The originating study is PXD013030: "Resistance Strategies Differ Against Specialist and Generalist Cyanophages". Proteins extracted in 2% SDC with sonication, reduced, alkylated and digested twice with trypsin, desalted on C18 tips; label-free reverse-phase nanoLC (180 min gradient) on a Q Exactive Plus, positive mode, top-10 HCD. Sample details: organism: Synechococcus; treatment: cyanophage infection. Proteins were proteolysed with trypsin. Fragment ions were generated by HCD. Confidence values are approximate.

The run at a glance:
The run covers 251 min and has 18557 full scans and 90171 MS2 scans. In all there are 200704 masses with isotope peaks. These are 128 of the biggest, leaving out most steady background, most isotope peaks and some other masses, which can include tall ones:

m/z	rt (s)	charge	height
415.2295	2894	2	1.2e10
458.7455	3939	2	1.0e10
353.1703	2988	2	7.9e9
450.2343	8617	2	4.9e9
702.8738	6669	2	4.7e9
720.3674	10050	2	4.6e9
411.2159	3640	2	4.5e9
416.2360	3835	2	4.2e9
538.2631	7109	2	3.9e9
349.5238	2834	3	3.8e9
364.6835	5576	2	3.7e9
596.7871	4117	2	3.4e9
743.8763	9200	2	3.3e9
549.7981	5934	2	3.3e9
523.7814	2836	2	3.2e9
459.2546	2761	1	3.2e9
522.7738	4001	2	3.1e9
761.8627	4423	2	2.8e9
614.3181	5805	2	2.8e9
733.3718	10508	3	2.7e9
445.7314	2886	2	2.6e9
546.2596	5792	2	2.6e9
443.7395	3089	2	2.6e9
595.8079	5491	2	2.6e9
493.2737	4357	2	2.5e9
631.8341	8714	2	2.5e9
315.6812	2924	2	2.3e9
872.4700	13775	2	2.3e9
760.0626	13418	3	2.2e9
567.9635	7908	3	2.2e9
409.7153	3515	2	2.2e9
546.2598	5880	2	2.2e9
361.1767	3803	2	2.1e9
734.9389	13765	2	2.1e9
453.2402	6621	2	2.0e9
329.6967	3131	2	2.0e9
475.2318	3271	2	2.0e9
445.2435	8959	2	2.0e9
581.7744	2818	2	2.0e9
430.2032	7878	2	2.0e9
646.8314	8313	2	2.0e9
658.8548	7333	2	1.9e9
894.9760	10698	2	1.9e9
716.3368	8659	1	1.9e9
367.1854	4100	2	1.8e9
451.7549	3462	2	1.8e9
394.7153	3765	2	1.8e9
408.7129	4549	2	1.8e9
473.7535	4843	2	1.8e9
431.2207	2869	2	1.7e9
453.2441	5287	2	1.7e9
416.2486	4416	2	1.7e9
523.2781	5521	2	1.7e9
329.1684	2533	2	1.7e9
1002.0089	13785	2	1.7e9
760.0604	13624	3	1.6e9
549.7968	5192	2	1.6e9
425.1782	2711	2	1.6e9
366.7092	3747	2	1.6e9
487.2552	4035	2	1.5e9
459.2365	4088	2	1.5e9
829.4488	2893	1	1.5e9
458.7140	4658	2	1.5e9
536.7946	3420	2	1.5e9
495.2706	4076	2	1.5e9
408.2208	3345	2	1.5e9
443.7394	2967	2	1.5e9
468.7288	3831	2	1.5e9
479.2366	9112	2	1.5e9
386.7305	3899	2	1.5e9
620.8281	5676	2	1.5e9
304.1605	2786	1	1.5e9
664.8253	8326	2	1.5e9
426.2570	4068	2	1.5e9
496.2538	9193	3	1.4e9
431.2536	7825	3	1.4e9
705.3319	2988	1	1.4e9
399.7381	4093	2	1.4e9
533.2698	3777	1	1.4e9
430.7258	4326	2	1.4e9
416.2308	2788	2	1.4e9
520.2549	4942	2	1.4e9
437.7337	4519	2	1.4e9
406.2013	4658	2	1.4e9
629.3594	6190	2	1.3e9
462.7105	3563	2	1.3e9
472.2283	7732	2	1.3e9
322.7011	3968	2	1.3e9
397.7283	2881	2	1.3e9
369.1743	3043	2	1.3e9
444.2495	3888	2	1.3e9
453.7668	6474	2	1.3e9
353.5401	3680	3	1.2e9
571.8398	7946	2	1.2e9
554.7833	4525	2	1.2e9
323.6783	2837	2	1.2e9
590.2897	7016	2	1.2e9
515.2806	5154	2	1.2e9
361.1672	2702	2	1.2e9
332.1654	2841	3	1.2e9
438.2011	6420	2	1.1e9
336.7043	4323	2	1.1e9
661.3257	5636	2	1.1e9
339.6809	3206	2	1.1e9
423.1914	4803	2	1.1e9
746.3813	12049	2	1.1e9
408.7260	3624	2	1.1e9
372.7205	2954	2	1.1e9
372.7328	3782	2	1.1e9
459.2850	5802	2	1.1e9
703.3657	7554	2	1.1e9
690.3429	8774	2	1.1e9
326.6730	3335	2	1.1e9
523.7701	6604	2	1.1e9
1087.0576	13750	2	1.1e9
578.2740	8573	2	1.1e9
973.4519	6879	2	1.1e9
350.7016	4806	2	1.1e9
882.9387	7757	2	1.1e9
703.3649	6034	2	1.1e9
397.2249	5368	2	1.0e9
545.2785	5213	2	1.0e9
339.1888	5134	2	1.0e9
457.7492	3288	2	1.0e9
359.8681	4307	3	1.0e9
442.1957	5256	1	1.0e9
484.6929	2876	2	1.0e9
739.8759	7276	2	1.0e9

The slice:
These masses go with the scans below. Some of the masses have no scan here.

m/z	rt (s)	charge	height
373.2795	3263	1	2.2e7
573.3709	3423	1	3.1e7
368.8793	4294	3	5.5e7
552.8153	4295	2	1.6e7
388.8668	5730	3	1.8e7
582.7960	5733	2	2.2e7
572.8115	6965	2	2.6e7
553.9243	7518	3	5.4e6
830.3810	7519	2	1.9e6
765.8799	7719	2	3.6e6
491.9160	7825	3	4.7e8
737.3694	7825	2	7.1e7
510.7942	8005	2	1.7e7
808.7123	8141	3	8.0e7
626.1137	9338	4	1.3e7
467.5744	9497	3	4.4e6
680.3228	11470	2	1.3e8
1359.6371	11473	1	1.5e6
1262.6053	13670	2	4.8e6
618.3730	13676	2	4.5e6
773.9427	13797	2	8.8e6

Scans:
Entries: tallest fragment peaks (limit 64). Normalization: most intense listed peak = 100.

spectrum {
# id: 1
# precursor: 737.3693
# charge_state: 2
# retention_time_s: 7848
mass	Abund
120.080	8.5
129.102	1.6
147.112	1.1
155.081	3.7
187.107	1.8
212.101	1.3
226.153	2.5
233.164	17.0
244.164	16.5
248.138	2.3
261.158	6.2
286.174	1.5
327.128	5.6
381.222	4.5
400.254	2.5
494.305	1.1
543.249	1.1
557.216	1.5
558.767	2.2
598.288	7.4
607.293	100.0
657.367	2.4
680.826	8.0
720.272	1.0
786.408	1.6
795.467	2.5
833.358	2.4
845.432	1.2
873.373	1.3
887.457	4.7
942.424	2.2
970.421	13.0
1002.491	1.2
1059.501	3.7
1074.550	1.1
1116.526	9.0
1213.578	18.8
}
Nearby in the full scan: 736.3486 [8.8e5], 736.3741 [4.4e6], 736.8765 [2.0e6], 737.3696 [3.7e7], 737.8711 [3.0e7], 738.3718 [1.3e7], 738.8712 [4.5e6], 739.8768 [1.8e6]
Match: IFPGGDTEYLHPK
Match probability: 99%
Next best: n/a
Assignments:
607.293,y11^2
1213.578,y11
233.164,a2
244.164,y2
1116.526,y10
120.080,immonium F
680.826,y12^2
598.288,y11-H2O^2
261.158,b2
327.128,int(PGGD)
887.457,y7
381.222,y3
155.081,int(PG)
1059.501,y9
226.153,y2-H2O
657.367,y5
558.767,y10^2
129.102,y1-H2O
786.408,y6
557.216,int(PGGDTE)
212.101,int(PGG)
1002.491,y8
494.305,y4
147.112,y1

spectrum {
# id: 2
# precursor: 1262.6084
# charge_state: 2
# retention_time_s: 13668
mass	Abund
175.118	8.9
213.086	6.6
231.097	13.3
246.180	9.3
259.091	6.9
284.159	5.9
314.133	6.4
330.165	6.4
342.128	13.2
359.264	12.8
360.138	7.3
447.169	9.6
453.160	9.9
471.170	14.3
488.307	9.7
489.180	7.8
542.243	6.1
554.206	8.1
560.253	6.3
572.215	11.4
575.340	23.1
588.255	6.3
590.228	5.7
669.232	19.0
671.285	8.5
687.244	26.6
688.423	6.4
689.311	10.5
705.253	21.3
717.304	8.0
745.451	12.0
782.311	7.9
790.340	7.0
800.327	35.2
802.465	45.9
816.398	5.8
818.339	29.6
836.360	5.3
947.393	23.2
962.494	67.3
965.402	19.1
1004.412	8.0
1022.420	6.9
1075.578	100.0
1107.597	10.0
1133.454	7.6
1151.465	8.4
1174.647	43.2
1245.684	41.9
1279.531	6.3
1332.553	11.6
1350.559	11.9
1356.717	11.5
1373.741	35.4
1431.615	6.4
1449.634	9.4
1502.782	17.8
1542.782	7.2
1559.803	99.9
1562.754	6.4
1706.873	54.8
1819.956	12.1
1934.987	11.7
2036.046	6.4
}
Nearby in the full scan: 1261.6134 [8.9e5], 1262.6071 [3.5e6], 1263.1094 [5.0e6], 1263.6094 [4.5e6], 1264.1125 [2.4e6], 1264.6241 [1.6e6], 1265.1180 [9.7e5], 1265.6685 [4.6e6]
Match: EETETDLFGEQAVLC(+57.02)GGLSELVK
Match probability: 99%
Next best: n/a
Assignments:
1075.578,y10
1559.803,y15
962.494,y9
1706.873,y16
802.465,y8
1174.647,y11
1245.684,y12
1373.741,y13
800.327,b7-H2O
818.339,b7
687.244,b6-H2O
947.393,b8-H2O
575.340,y5
705.253,b6
965.402,b8
1502.782,y14
471.170,b4-H2O
231.097,a2
342.128,b3-H2O
359.264,y3
1819.956,y17
745.451,y7
1350.559,b12
1934.987,y18
1332.553,b12-H2O
1356.717,y13-NH3
572.215,b5-H2O
488.307,y4
447.169,int(TETD)
1449.634,b13
246.180,y2
1151.465,b10
1004.412,b9-H2O
489.180,b4
1133.454,b10-H2O
360.138,b3
1542.782,y15-NH3
790.340,a7
1022.420,b9
259.091,b2
2036.046,y19
688.423,y6
1431.615,b13-H2O
330.165,int(TDL)
1279.531,b11
590.228,b5

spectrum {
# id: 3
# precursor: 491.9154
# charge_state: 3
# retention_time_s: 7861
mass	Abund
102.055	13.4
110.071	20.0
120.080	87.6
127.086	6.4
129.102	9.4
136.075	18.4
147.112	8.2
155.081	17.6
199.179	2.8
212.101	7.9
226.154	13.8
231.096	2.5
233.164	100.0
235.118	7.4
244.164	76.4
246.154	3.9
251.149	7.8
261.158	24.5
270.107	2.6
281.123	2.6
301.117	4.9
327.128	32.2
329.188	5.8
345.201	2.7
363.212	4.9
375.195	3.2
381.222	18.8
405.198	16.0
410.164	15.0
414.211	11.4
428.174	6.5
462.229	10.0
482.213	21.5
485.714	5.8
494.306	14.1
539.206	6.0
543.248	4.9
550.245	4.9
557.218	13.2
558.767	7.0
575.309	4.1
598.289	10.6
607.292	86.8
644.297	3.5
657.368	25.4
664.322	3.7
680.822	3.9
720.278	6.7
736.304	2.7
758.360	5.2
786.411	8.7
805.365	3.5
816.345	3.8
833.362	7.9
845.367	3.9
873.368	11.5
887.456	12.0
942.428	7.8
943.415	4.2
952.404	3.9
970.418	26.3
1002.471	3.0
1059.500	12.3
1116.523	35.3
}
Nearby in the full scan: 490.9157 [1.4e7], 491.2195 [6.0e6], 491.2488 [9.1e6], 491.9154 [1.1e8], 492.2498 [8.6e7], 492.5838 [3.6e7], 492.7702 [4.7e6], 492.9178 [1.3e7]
The same neutral mass as scan 1, at another charge and at about the same time. Recurring here: scan 1's y5, y6, y7, y9, y10, y10^2, y11^2 and y12^2.
Match: IFPGGDTEYLHPK
Match probability: 99%
Next best: n/a
Assignments:
233.164,a2
120.080,immonium F
607.292,y11^2
244.164,y2
1116.523,y10
327.128,int(PGGD)
657.368,y5
261.158,b2
110.071,immonium H
381.222,y3
136.075,immonium Y
155.081,int(PG)
405.198,y11^3
494.306,y4
226.154,y2-H2O
102.055,immonium E
557.218,int(PGGDTE)
1059.500,y9
887.456,y7
414.211,int(YLH)
598.289,y11-H2O^2
129.102,y1-H2O
786.411,y6
147.112,y1
212.101,int(PGG)
251.149,int(LH)
235.118,int(HP)
558.767,y10^2
428.174,int(PGGDT)
127.086,int(PG-CO)
329.188,y5^2
363.212,y3-H2O
680.822,y12^2
664.322,b12^2
231.096,int(TE)

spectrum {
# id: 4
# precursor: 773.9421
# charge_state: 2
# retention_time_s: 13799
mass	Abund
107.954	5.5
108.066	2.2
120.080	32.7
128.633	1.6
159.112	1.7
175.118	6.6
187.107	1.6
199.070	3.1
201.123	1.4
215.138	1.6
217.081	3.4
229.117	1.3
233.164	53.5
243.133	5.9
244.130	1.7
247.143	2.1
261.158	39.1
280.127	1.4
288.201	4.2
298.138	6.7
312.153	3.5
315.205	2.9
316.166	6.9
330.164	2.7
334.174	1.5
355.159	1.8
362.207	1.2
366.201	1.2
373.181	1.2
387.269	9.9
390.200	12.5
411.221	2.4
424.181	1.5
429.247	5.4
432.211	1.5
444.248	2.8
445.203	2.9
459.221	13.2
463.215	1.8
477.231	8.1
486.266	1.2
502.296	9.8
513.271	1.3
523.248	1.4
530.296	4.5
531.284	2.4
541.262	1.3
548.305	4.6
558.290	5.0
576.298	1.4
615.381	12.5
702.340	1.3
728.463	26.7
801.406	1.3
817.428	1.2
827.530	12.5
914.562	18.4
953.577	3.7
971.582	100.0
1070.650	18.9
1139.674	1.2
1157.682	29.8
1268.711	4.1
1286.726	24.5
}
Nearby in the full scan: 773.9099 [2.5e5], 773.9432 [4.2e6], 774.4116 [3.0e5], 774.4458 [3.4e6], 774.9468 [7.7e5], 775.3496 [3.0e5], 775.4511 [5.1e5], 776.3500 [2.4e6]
Match: FLESVGSVLLDVLR
Match probability: 99%
Next best: n/a
Assignments:
971.582,y9
233.164,a2
261.158,b2
120.080,immonium F
1157.682,y11
728.463,y6
1286.726,y12
1070.650,y10
914.562,y8
459.221,b4-H2O
390.200,b3
615.381,y5
827.530,y7
387.269,y3
502.296,y4
477.231,b4
175.118,y1
243.133,int(LE)
558.290,b5-H2O
548.305,a5
288.201,y2
1268.711,y12-H2O
953.577,y9-H2O
312.153,int(LES-H2O)
217.081,int(ES)
199.070,int(ES-H2O)
330.164,int(LES)
159.112,int(SV-CO)
244.130,int(SVG)
187.107,int(SV)
215.138,int(LE-CO)
576.298,b5
201.123,int(LD-CO)
801.406,b8-H2O
229.117,int(LD)
702.340,b7-H2O
1139.674,y11-H2O
362.207,a3

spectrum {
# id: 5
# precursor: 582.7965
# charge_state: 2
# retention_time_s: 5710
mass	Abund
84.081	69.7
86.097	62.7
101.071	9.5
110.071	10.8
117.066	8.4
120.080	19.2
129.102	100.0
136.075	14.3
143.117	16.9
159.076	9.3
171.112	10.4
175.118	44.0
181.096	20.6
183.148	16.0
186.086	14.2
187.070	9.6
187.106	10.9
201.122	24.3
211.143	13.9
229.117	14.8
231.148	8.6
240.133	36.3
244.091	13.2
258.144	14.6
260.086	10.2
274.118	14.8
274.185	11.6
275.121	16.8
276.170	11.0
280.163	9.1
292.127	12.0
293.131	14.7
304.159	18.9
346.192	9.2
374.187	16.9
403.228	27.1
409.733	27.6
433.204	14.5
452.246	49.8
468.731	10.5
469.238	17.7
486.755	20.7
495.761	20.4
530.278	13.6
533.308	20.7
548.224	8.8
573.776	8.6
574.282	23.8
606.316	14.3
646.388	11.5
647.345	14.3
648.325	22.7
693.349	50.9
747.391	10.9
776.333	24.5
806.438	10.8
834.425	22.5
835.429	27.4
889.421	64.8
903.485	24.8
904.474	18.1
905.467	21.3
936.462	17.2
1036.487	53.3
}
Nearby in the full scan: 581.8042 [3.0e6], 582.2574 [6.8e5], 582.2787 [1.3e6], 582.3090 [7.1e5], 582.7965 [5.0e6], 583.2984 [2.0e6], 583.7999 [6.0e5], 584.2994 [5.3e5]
Match: KFLEVDEER
Match probability: 99%
Next best: n/a
Assignments:
84.081,immonium K-NH3
889.421,y7
86.097,immonium L/I
1036.487,y8
175.118,y1
776.333,y6
574.282,parent-NH3^2
120.080,immonium F
304.159,y2
433.204,y3
276.170,b2
548.224,y4

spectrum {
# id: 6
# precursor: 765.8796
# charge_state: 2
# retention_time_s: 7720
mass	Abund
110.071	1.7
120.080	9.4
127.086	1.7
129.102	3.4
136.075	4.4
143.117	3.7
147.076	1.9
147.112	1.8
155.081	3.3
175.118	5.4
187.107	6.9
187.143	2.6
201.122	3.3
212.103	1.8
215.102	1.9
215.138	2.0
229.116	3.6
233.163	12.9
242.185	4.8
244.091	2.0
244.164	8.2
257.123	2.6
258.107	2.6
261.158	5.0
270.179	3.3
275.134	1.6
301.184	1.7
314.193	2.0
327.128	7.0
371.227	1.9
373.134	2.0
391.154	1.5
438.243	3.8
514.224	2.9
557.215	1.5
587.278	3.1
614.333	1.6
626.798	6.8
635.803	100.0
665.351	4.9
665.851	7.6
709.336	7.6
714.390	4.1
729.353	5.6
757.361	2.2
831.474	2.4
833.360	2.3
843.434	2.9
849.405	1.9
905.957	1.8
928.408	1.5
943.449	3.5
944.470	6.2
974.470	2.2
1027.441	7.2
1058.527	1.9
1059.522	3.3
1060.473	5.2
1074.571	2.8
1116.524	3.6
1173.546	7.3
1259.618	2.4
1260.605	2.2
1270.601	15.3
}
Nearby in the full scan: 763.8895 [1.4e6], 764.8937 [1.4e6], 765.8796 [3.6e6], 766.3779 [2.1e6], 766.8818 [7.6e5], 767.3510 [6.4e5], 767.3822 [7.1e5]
Against scan 3, this peptide measures about 57.02 Da heavier. The peaks in common include that scan's b2, y1 and y2. Moved by the same mass: scan 3's y3 to 438.243, y5 to 714.390, y6 to 843.434, y7 to 944.470, y9 to 1116.524.
Match: IFPGGDTEYLH(+57.02)PK
Match probability: 75%
Next best: n/a
Assignments:
635.803,y11^2
1270.601,y11
233.163,a2
120.080,immonium F
244.164,y2
709.336,y12^2
1173.546,y10
327.128,int(PGGD)
626.798,y11-H2O^2
944.470,y7
261.158,b2
136.075,immonium Y
714.390,y5
438.243,y3
1116.524,y9
129.102,y1-H2O
155.081,int(PG)
587.278,b6
843.434,y6
757.361,parent-NH3^2
147.112,y1
212.103,int(PGG)
110.071,immonium H
127.086,int(PG-CO)
557.215,int(PGGDTE)

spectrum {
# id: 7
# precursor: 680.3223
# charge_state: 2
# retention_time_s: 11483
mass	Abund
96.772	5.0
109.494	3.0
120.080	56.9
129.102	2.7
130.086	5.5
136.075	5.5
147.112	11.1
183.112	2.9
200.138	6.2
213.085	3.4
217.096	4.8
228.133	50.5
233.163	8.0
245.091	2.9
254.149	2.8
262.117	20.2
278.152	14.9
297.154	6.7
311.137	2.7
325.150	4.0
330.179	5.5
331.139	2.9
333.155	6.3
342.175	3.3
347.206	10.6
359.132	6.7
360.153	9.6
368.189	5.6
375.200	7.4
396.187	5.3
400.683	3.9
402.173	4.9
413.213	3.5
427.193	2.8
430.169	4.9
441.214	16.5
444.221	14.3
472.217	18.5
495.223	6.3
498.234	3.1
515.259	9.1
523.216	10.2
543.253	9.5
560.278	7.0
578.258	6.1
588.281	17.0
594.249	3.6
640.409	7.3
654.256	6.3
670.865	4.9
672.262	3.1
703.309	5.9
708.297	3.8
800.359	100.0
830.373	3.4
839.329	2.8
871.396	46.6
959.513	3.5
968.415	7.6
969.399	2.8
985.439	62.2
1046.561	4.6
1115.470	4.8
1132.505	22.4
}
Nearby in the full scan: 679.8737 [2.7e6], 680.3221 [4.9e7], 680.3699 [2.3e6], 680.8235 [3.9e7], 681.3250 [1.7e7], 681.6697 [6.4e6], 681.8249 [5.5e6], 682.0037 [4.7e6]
Match: GGLFNAPDFYMK
Match probability: 99%
Next best: n/a
Assignments:
800.359,y6
985.439,y8
120.080,immonium F
228.133,b3
871.396,y7
1132.505,y9
262.117,int(FN)
472.217,b5-NH3
588.281,y4
441.214,y3
278.152,y2
147.112,y1
347.206,a4
523.216,int(PDFY)
360.153,int(PDF)
543.253,b6-NH3
968.415,y8-NH3
375.200,b4
560.278,b6
654.256,int(PDFYM)
333.155,int(FNA)
200.138,a3
703.309,y5
130.086,y1-NH3
136.075,immonium Y
1115.470,y9-NH3
400.683,y6^2
213.085,int(PD)
427.193,y7-H2O^2
311.137,int(FY)
129.102,y1-H2O

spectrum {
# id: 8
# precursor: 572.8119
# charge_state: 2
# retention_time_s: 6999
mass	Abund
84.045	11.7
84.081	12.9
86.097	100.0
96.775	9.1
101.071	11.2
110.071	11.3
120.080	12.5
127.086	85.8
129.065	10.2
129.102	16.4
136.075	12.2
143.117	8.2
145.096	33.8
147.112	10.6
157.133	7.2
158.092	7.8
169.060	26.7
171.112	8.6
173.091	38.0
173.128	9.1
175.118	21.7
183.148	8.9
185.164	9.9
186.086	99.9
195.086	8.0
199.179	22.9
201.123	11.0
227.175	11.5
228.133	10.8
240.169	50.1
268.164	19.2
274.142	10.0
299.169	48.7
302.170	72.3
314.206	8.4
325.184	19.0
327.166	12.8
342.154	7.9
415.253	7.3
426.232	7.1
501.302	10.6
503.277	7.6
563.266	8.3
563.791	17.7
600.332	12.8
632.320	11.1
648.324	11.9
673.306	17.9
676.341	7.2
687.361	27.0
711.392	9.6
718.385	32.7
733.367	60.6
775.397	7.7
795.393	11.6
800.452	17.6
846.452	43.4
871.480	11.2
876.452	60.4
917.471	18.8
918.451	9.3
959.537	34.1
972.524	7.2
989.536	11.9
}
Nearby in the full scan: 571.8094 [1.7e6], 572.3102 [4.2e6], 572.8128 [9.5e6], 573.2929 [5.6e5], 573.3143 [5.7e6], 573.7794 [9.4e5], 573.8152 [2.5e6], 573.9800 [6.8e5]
Match: GQLITEDAGLK
Match probability: 99%
Next best: n/a
Assignments:
86.097,immonium L/I
186.086,b2
733.367,y7
299.169,b3
846.452,y8
959.537,y9
169.060,b2-NH3
129.102,y1-H2O
84.081,immonium K-NH3
84.045,immonium E-H2O
101.071,immonium Q
632.320,y6
147.112,y1
158.092,a2
503.277,y5

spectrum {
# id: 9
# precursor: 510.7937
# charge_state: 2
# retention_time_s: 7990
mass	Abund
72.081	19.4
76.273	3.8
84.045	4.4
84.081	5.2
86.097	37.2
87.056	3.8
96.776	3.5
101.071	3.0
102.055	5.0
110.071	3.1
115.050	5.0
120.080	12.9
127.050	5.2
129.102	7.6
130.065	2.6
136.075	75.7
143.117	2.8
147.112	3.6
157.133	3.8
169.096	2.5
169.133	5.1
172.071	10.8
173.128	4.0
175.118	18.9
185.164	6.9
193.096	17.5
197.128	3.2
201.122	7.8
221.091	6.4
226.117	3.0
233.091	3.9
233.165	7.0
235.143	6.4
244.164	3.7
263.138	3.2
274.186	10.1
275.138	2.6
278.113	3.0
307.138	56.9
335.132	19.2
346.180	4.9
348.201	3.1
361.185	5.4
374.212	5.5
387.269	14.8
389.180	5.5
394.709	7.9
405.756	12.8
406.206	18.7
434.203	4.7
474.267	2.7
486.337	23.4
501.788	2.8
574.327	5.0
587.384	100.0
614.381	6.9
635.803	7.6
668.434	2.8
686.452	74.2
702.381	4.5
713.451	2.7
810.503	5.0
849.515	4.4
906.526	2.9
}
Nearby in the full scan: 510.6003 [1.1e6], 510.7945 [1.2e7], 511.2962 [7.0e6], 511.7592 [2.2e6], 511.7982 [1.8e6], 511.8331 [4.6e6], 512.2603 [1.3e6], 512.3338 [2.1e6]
Match: GGGYVTVLVR
Match probability: 99%
Next best: n/a
Assignments:
587.384,y5
136.075,immonium Y
686.452,y6
307.138,a4
86.097,immonium L/I
486.337,y4
72.081,immonium V
335.132,b4
175.118,y1
406.206,a5
193.096,int(GY-CO)
387.269,y3
172.071,b3
274.186,y2
201.122,int(VT)
235.143,int(YV-CO)
221.091,int(GY)
115.050,b2
434.203,b5
849.515,y7
173.128,int(VT-CO)
87.056,a2
263.138,int(YV)
278.113,int(GGY)
501.788,parent-H2O^2

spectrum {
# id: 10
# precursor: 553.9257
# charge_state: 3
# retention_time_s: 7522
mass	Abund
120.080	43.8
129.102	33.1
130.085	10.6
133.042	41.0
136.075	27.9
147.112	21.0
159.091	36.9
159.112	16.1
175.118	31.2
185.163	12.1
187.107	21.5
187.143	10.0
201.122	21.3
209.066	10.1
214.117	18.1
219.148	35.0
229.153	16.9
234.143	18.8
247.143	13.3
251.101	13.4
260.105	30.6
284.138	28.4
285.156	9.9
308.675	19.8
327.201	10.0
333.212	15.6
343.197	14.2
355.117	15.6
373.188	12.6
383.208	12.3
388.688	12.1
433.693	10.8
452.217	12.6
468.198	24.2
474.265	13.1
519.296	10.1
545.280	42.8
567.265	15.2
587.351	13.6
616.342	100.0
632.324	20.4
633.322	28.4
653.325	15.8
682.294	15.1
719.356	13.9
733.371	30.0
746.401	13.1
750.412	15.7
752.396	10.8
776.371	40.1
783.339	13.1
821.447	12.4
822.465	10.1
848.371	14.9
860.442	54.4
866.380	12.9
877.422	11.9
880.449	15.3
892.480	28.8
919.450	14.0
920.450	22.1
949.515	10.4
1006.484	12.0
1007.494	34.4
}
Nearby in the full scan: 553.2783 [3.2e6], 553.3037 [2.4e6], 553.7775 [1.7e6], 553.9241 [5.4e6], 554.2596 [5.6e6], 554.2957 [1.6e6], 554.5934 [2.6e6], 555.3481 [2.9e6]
Match: GC(+57.02)HIVDTTC(+57.02)PWVSK
Match probability: 99%
Next best: n/a
Assignments:
616.342,y5
133.042,immonium C(cam)
776.371,y6
159.091,immonium W
129.102,y1-H2O
284.138,b5^2
468.198,b4
147.112,y1
308.675,y5^2
234.143,y2
653.325,y11^2
355.117,b3
333.212,y3
567.265,b5
682.294,b6
783.339,b7
866.380,b8-H2O
373.188,int(WVS)
383.208,int(PWV)
388.688,y6^2
877.422,y7
433.693,b8-H2O^2
130.085,y1-NH3
519.296,y4

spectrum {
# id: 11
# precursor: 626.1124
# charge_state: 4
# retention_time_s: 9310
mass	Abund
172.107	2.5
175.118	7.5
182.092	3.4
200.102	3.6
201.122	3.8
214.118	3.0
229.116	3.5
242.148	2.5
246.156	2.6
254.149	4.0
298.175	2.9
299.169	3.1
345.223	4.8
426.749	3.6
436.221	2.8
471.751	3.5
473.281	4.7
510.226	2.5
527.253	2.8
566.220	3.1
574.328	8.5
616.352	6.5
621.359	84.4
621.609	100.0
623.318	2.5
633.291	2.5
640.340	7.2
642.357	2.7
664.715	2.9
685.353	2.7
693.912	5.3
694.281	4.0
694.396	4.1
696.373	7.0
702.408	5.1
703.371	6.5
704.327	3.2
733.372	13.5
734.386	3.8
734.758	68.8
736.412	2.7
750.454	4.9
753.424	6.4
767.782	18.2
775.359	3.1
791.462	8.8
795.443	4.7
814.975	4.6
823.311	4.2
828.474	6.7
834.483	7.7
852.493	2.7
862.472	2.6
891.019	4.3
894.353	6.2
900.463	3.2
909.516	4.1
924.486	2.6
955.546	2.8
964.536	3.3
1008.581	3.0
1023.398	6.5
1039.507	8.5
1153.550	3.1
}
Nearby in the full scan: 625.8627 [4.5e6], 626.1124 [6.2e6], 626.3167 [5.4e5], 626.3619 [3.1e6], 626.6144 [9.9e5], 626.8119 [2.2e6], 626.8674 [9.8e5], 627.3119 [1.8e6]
Match: QAVPLLRPERPLVGTGLETQVAR picked at isotope +1
Match probability: 80%
Next best: n/a
Assignments:
621.609,parent-NH3^4
621.359,parent-H2O^4
734.758,y20^3
767.782,y21^3
791.462,y22^3
574.328,y5
834.483,b16-NH3^2
175.118,y1
703.371,y6
702.408,y19^3
345.223,y3
473.281,y4
891.019,b17-NH3^2
200.102,b2
182.092,b2-H2O
299.169,b3
664.715,y18^3
955.546,b18-NH3^2
685.353,y6-H2O
246.156,y2
172.107,a2

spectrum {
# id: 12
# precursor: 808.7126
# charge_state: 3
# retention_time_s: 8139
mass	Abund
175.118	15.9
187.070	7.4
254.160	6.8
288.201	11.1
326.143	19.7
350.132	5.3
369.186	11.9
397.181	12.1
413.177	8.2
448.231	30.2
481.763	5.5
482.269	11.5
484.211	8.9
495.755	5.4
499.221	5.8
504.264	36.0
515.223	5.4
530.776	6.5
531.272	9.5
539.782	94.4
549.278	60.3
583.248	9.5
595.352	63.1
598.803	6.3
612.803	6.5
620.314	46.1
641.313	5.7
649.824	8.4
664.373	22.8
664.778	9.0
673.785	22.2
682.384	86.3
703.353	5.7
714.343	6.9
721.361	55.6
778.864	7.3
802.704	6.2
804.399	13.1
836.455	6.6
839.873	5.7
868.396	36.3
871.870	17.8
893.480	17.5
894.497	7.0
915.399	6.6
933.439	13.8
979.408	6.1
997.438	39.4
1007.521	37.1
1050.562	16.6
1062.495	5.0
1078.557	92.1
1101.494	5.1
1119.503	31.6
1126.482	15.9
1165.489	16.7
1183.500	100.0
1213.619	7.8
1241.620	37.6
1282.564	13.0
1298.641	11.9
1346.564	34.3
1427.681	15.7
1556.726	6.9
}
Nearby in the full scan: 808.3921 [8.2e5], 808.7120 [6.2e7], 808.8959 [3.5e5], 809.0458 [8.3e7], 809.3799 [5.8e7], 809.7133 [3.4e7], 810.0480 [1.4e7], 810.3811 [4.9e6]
Match: no reliable match

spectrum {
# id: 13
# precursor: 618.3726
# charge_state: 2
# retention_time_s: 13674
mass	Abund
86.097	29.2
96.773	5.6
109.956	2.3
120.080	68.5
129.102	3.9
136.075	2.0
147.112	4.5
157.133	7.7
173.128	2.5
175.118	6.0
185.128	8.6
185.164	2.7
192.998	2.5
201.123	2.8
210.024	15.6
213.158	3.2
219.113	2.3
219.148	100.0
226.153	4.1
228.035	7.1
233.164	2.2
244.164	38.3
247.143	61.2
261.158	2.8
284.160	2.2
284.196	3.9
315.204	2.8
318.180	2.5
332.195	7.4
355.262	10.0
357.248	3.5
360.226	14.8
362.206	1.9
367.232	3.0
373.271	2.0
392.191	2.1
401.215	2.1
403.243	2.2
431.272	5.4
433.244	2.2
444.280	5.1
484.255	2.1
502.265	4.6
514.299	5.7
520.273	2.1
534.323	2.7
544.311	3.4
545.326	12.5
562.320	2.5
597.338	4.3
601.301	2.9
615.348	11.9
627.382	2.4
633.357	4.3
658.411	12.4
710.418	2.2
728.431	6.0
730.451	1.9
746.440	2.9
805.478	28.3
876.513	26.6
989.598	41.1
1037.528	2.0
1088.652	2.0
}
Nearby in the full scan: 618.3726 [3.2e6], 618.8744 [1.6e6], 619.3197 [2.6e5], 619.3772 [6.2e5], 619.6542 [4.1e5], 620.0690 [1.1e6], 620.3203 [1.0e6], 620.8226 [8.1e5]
Match: FVLAFLTSIPK
Match probability: 99%
Next best: n/a
Assignments:
219.148,a2
120.080,immonium F
247.143,b2
989.598,y9
244.164,y2
86.097,immonium L/I
805.478,y7
876.513,y8
360.226,b3
545.326,y5
658.411,y6
185.128,int(LA)
157.133,int(LA-CO)
332.195,int(LAF)
444.280,y4
147.112,y1
226.153,y2-H2O
284.196,int(VLA)
129.102,y1-H2O
357.248,y3
213.158,int(VL)
201.123,int(SI)
261.158,int(FL)
185.164,int(VL-CO)
173.128,int(SI-CO)
219.113,int(AF)
233.164,int(FL-CO)
403.243,y7^2
433.244,int(AFLT)
362.206,int(FLT)

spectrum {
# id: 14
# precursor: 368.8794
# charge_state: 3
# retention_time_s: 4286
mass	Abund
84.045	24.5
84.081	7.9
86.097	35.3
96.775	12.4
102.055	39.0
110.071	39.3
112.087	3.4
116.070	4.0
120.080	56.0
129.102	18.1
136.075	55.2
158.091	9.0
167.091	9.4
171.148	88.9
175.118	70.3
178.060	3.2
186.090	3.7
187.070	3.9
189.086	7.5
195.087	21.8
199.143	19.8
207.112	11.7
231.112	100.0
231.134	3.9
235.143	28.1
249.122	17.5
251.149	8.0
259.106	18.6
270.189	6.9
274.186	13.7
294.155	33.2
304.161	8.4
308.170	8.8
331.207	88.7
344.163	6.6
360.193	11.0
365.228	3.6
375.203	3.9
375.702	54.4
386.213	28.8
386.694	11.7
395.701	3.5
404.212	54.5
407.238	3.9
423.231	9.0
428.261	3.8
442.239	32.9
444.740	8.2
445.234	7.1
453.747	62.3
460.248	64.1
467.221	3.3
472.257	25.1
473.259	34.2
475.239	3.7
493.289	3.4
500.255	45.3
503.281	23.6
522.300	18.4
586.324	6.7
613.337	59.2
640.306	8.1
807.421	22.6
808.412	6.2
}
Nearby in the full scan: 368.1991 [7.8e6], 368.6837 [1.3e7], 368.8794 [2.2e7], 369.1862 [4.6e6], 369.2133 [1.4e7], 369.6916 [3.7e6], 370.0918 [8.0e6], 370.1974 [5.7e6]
Match: VVVGHINPNR
Match probability: 99%
Next best: n/a
Assignments:
171.148,a2
175.118,y1
453.747,y8^2
613.337,y5
404.212,y7^2
375.702,y6^2
500.255,y4
110.071,immonium H
86.097,immonium L/I
294.155,int(VGH)
386.213,y3
503.281,y9^2
807.421,y7
195.087,int(GH)
199.143,b2
167.091,int(GH-CO)
158.091,y1-NH3
308.170,int(GHI)
251.149,int(HI)
445.234,y8-NH3^2
407.238,int(VGHI)
395.701,y7-NH3^2
112.087,immonium R-NH3

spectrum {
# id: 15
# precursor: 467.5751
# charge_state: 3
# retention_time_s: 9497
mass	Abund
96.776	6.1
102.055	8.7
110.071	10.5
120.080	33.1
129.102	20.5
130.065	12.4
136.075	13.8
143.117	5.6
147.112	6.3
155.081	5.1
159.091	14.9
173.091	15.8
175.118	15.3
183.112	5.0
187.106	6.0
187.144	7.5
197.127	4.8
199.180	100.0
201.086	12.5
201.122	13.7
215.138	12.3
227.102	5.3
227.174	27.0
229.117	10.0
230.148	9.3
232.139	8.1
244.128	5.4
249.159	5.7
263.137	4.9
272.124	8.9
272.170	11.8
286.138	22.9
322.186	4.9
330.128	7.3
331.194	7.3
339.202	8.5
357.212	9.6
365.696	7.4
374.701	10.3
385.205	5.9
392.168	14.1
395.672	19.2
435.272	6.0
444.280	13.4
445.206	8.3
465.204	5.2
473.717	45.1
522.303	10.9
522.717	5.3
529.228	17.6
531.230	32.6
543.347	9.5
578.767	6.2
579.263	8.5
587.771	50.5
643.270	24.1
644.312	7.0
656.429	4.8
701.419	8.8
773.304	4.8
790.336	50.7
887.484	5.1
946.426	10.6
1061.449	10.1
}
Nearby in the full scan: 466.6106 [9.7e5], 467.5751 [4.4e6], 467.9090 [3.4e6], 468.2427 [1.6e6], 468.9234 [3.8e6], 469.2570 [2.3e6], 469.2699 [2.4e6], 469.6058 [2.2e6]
Match: IILDGVFNHC(+57.02)GR
Match probability: 99%
Next best: n/a
Assignments:
199.180,a2
790.336,y6
587.771,y10^2
473.717,y8^2
120.080,immonium F
531.230,y9^2
227.174,b2
643.270,y5
286.138,int(LDG)
395.672,y6^2
529.228,y4
175.118,y1
392.168,y3
201.122,int(LD-CO)
946.426,y8
110.071,immonium H
1061.449,y9
229.117,int(LD)
272.124,int(DGV)
579.263,y10-NH3^2
445.206,y7^2
232.139,y2
644.312,y11^2
578.767,y10-H2O^2
385.205,int(LDGV)
522.717,y9-NH3^2
465.204,y8-NH3^2
773.304,y6-NH3

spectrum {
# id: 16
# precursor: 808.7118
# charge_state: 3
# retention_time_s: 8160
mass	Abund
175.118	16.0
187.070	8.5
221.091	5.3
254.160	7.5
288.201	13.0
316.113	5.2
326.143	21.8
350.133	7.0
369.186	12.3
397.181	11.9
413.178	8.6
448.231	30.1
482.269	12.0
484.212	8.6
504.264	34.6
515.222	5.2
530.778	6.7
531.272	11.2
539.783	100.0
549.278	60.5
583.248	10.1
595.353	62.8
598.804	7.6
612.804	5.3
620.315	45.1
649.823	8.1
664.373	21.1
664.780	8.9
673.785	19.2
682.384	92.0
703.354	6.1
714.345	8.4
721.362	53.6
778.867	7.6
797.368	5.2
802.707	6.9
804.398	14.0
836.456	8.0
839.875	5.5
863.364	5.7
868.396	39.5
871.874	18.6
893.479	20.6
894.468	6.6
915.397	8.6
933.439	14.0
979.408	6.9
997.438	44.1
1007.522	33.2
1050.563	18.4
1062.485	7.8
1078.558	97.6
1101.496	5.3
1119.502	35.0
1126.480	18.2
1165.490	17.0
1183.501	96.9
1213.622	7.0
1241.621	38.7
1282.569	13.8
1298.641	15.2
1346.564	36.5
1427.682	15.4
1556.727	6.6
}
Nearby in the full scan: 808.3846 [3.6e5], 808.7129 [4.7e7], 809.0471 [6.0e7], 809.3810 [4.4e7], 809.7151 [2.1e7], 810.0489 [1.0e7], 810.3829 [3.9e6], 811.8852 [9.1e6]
Match: unassigned

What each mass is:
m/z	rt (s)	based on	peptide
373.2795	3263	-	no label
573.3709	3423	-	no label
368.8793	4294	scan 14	VVVGHINPNR
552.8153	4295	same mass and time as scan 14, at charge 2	VVVGHINPNR
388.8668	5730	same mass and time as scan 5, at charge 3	KFLEVDEER
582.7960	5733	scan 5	KFLEVDEER
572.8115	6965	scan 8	GQLITEDAGLK
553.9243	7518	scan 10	GC(+57.02)HIVDTTC(+57.02)PWVSK
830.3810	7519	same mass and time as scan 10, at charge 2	GC(+57.02)HIVDTTC(+57.02)PWVSK
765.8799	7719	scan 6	IFPGGDTEYLH(+57.02)PK (uncertain)
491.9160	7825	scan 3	IFPGGDTEYLHPK
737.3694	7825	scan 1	IFPGGDTEYLHPK
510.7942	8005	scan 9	GGGYVTVLVR
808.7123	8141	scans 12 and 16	no label
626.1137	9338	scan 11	QAVPLLRPERPLVGTGLETQVAR picked at isotope +1 (uncertain)
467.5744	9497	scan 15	IILDGVFNHC(+57.02)GR
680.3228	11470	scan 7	GGLFNAPDFYMK
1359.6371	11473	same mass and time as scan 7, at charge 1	GGLFNAPDFYMK
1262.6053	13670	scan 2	EETETDLFGEQAVLC(+57.02)GGLSELVK
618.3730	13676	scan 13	FVLAFLTSIPK
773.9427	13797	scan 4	FLESVGSVLLDVLR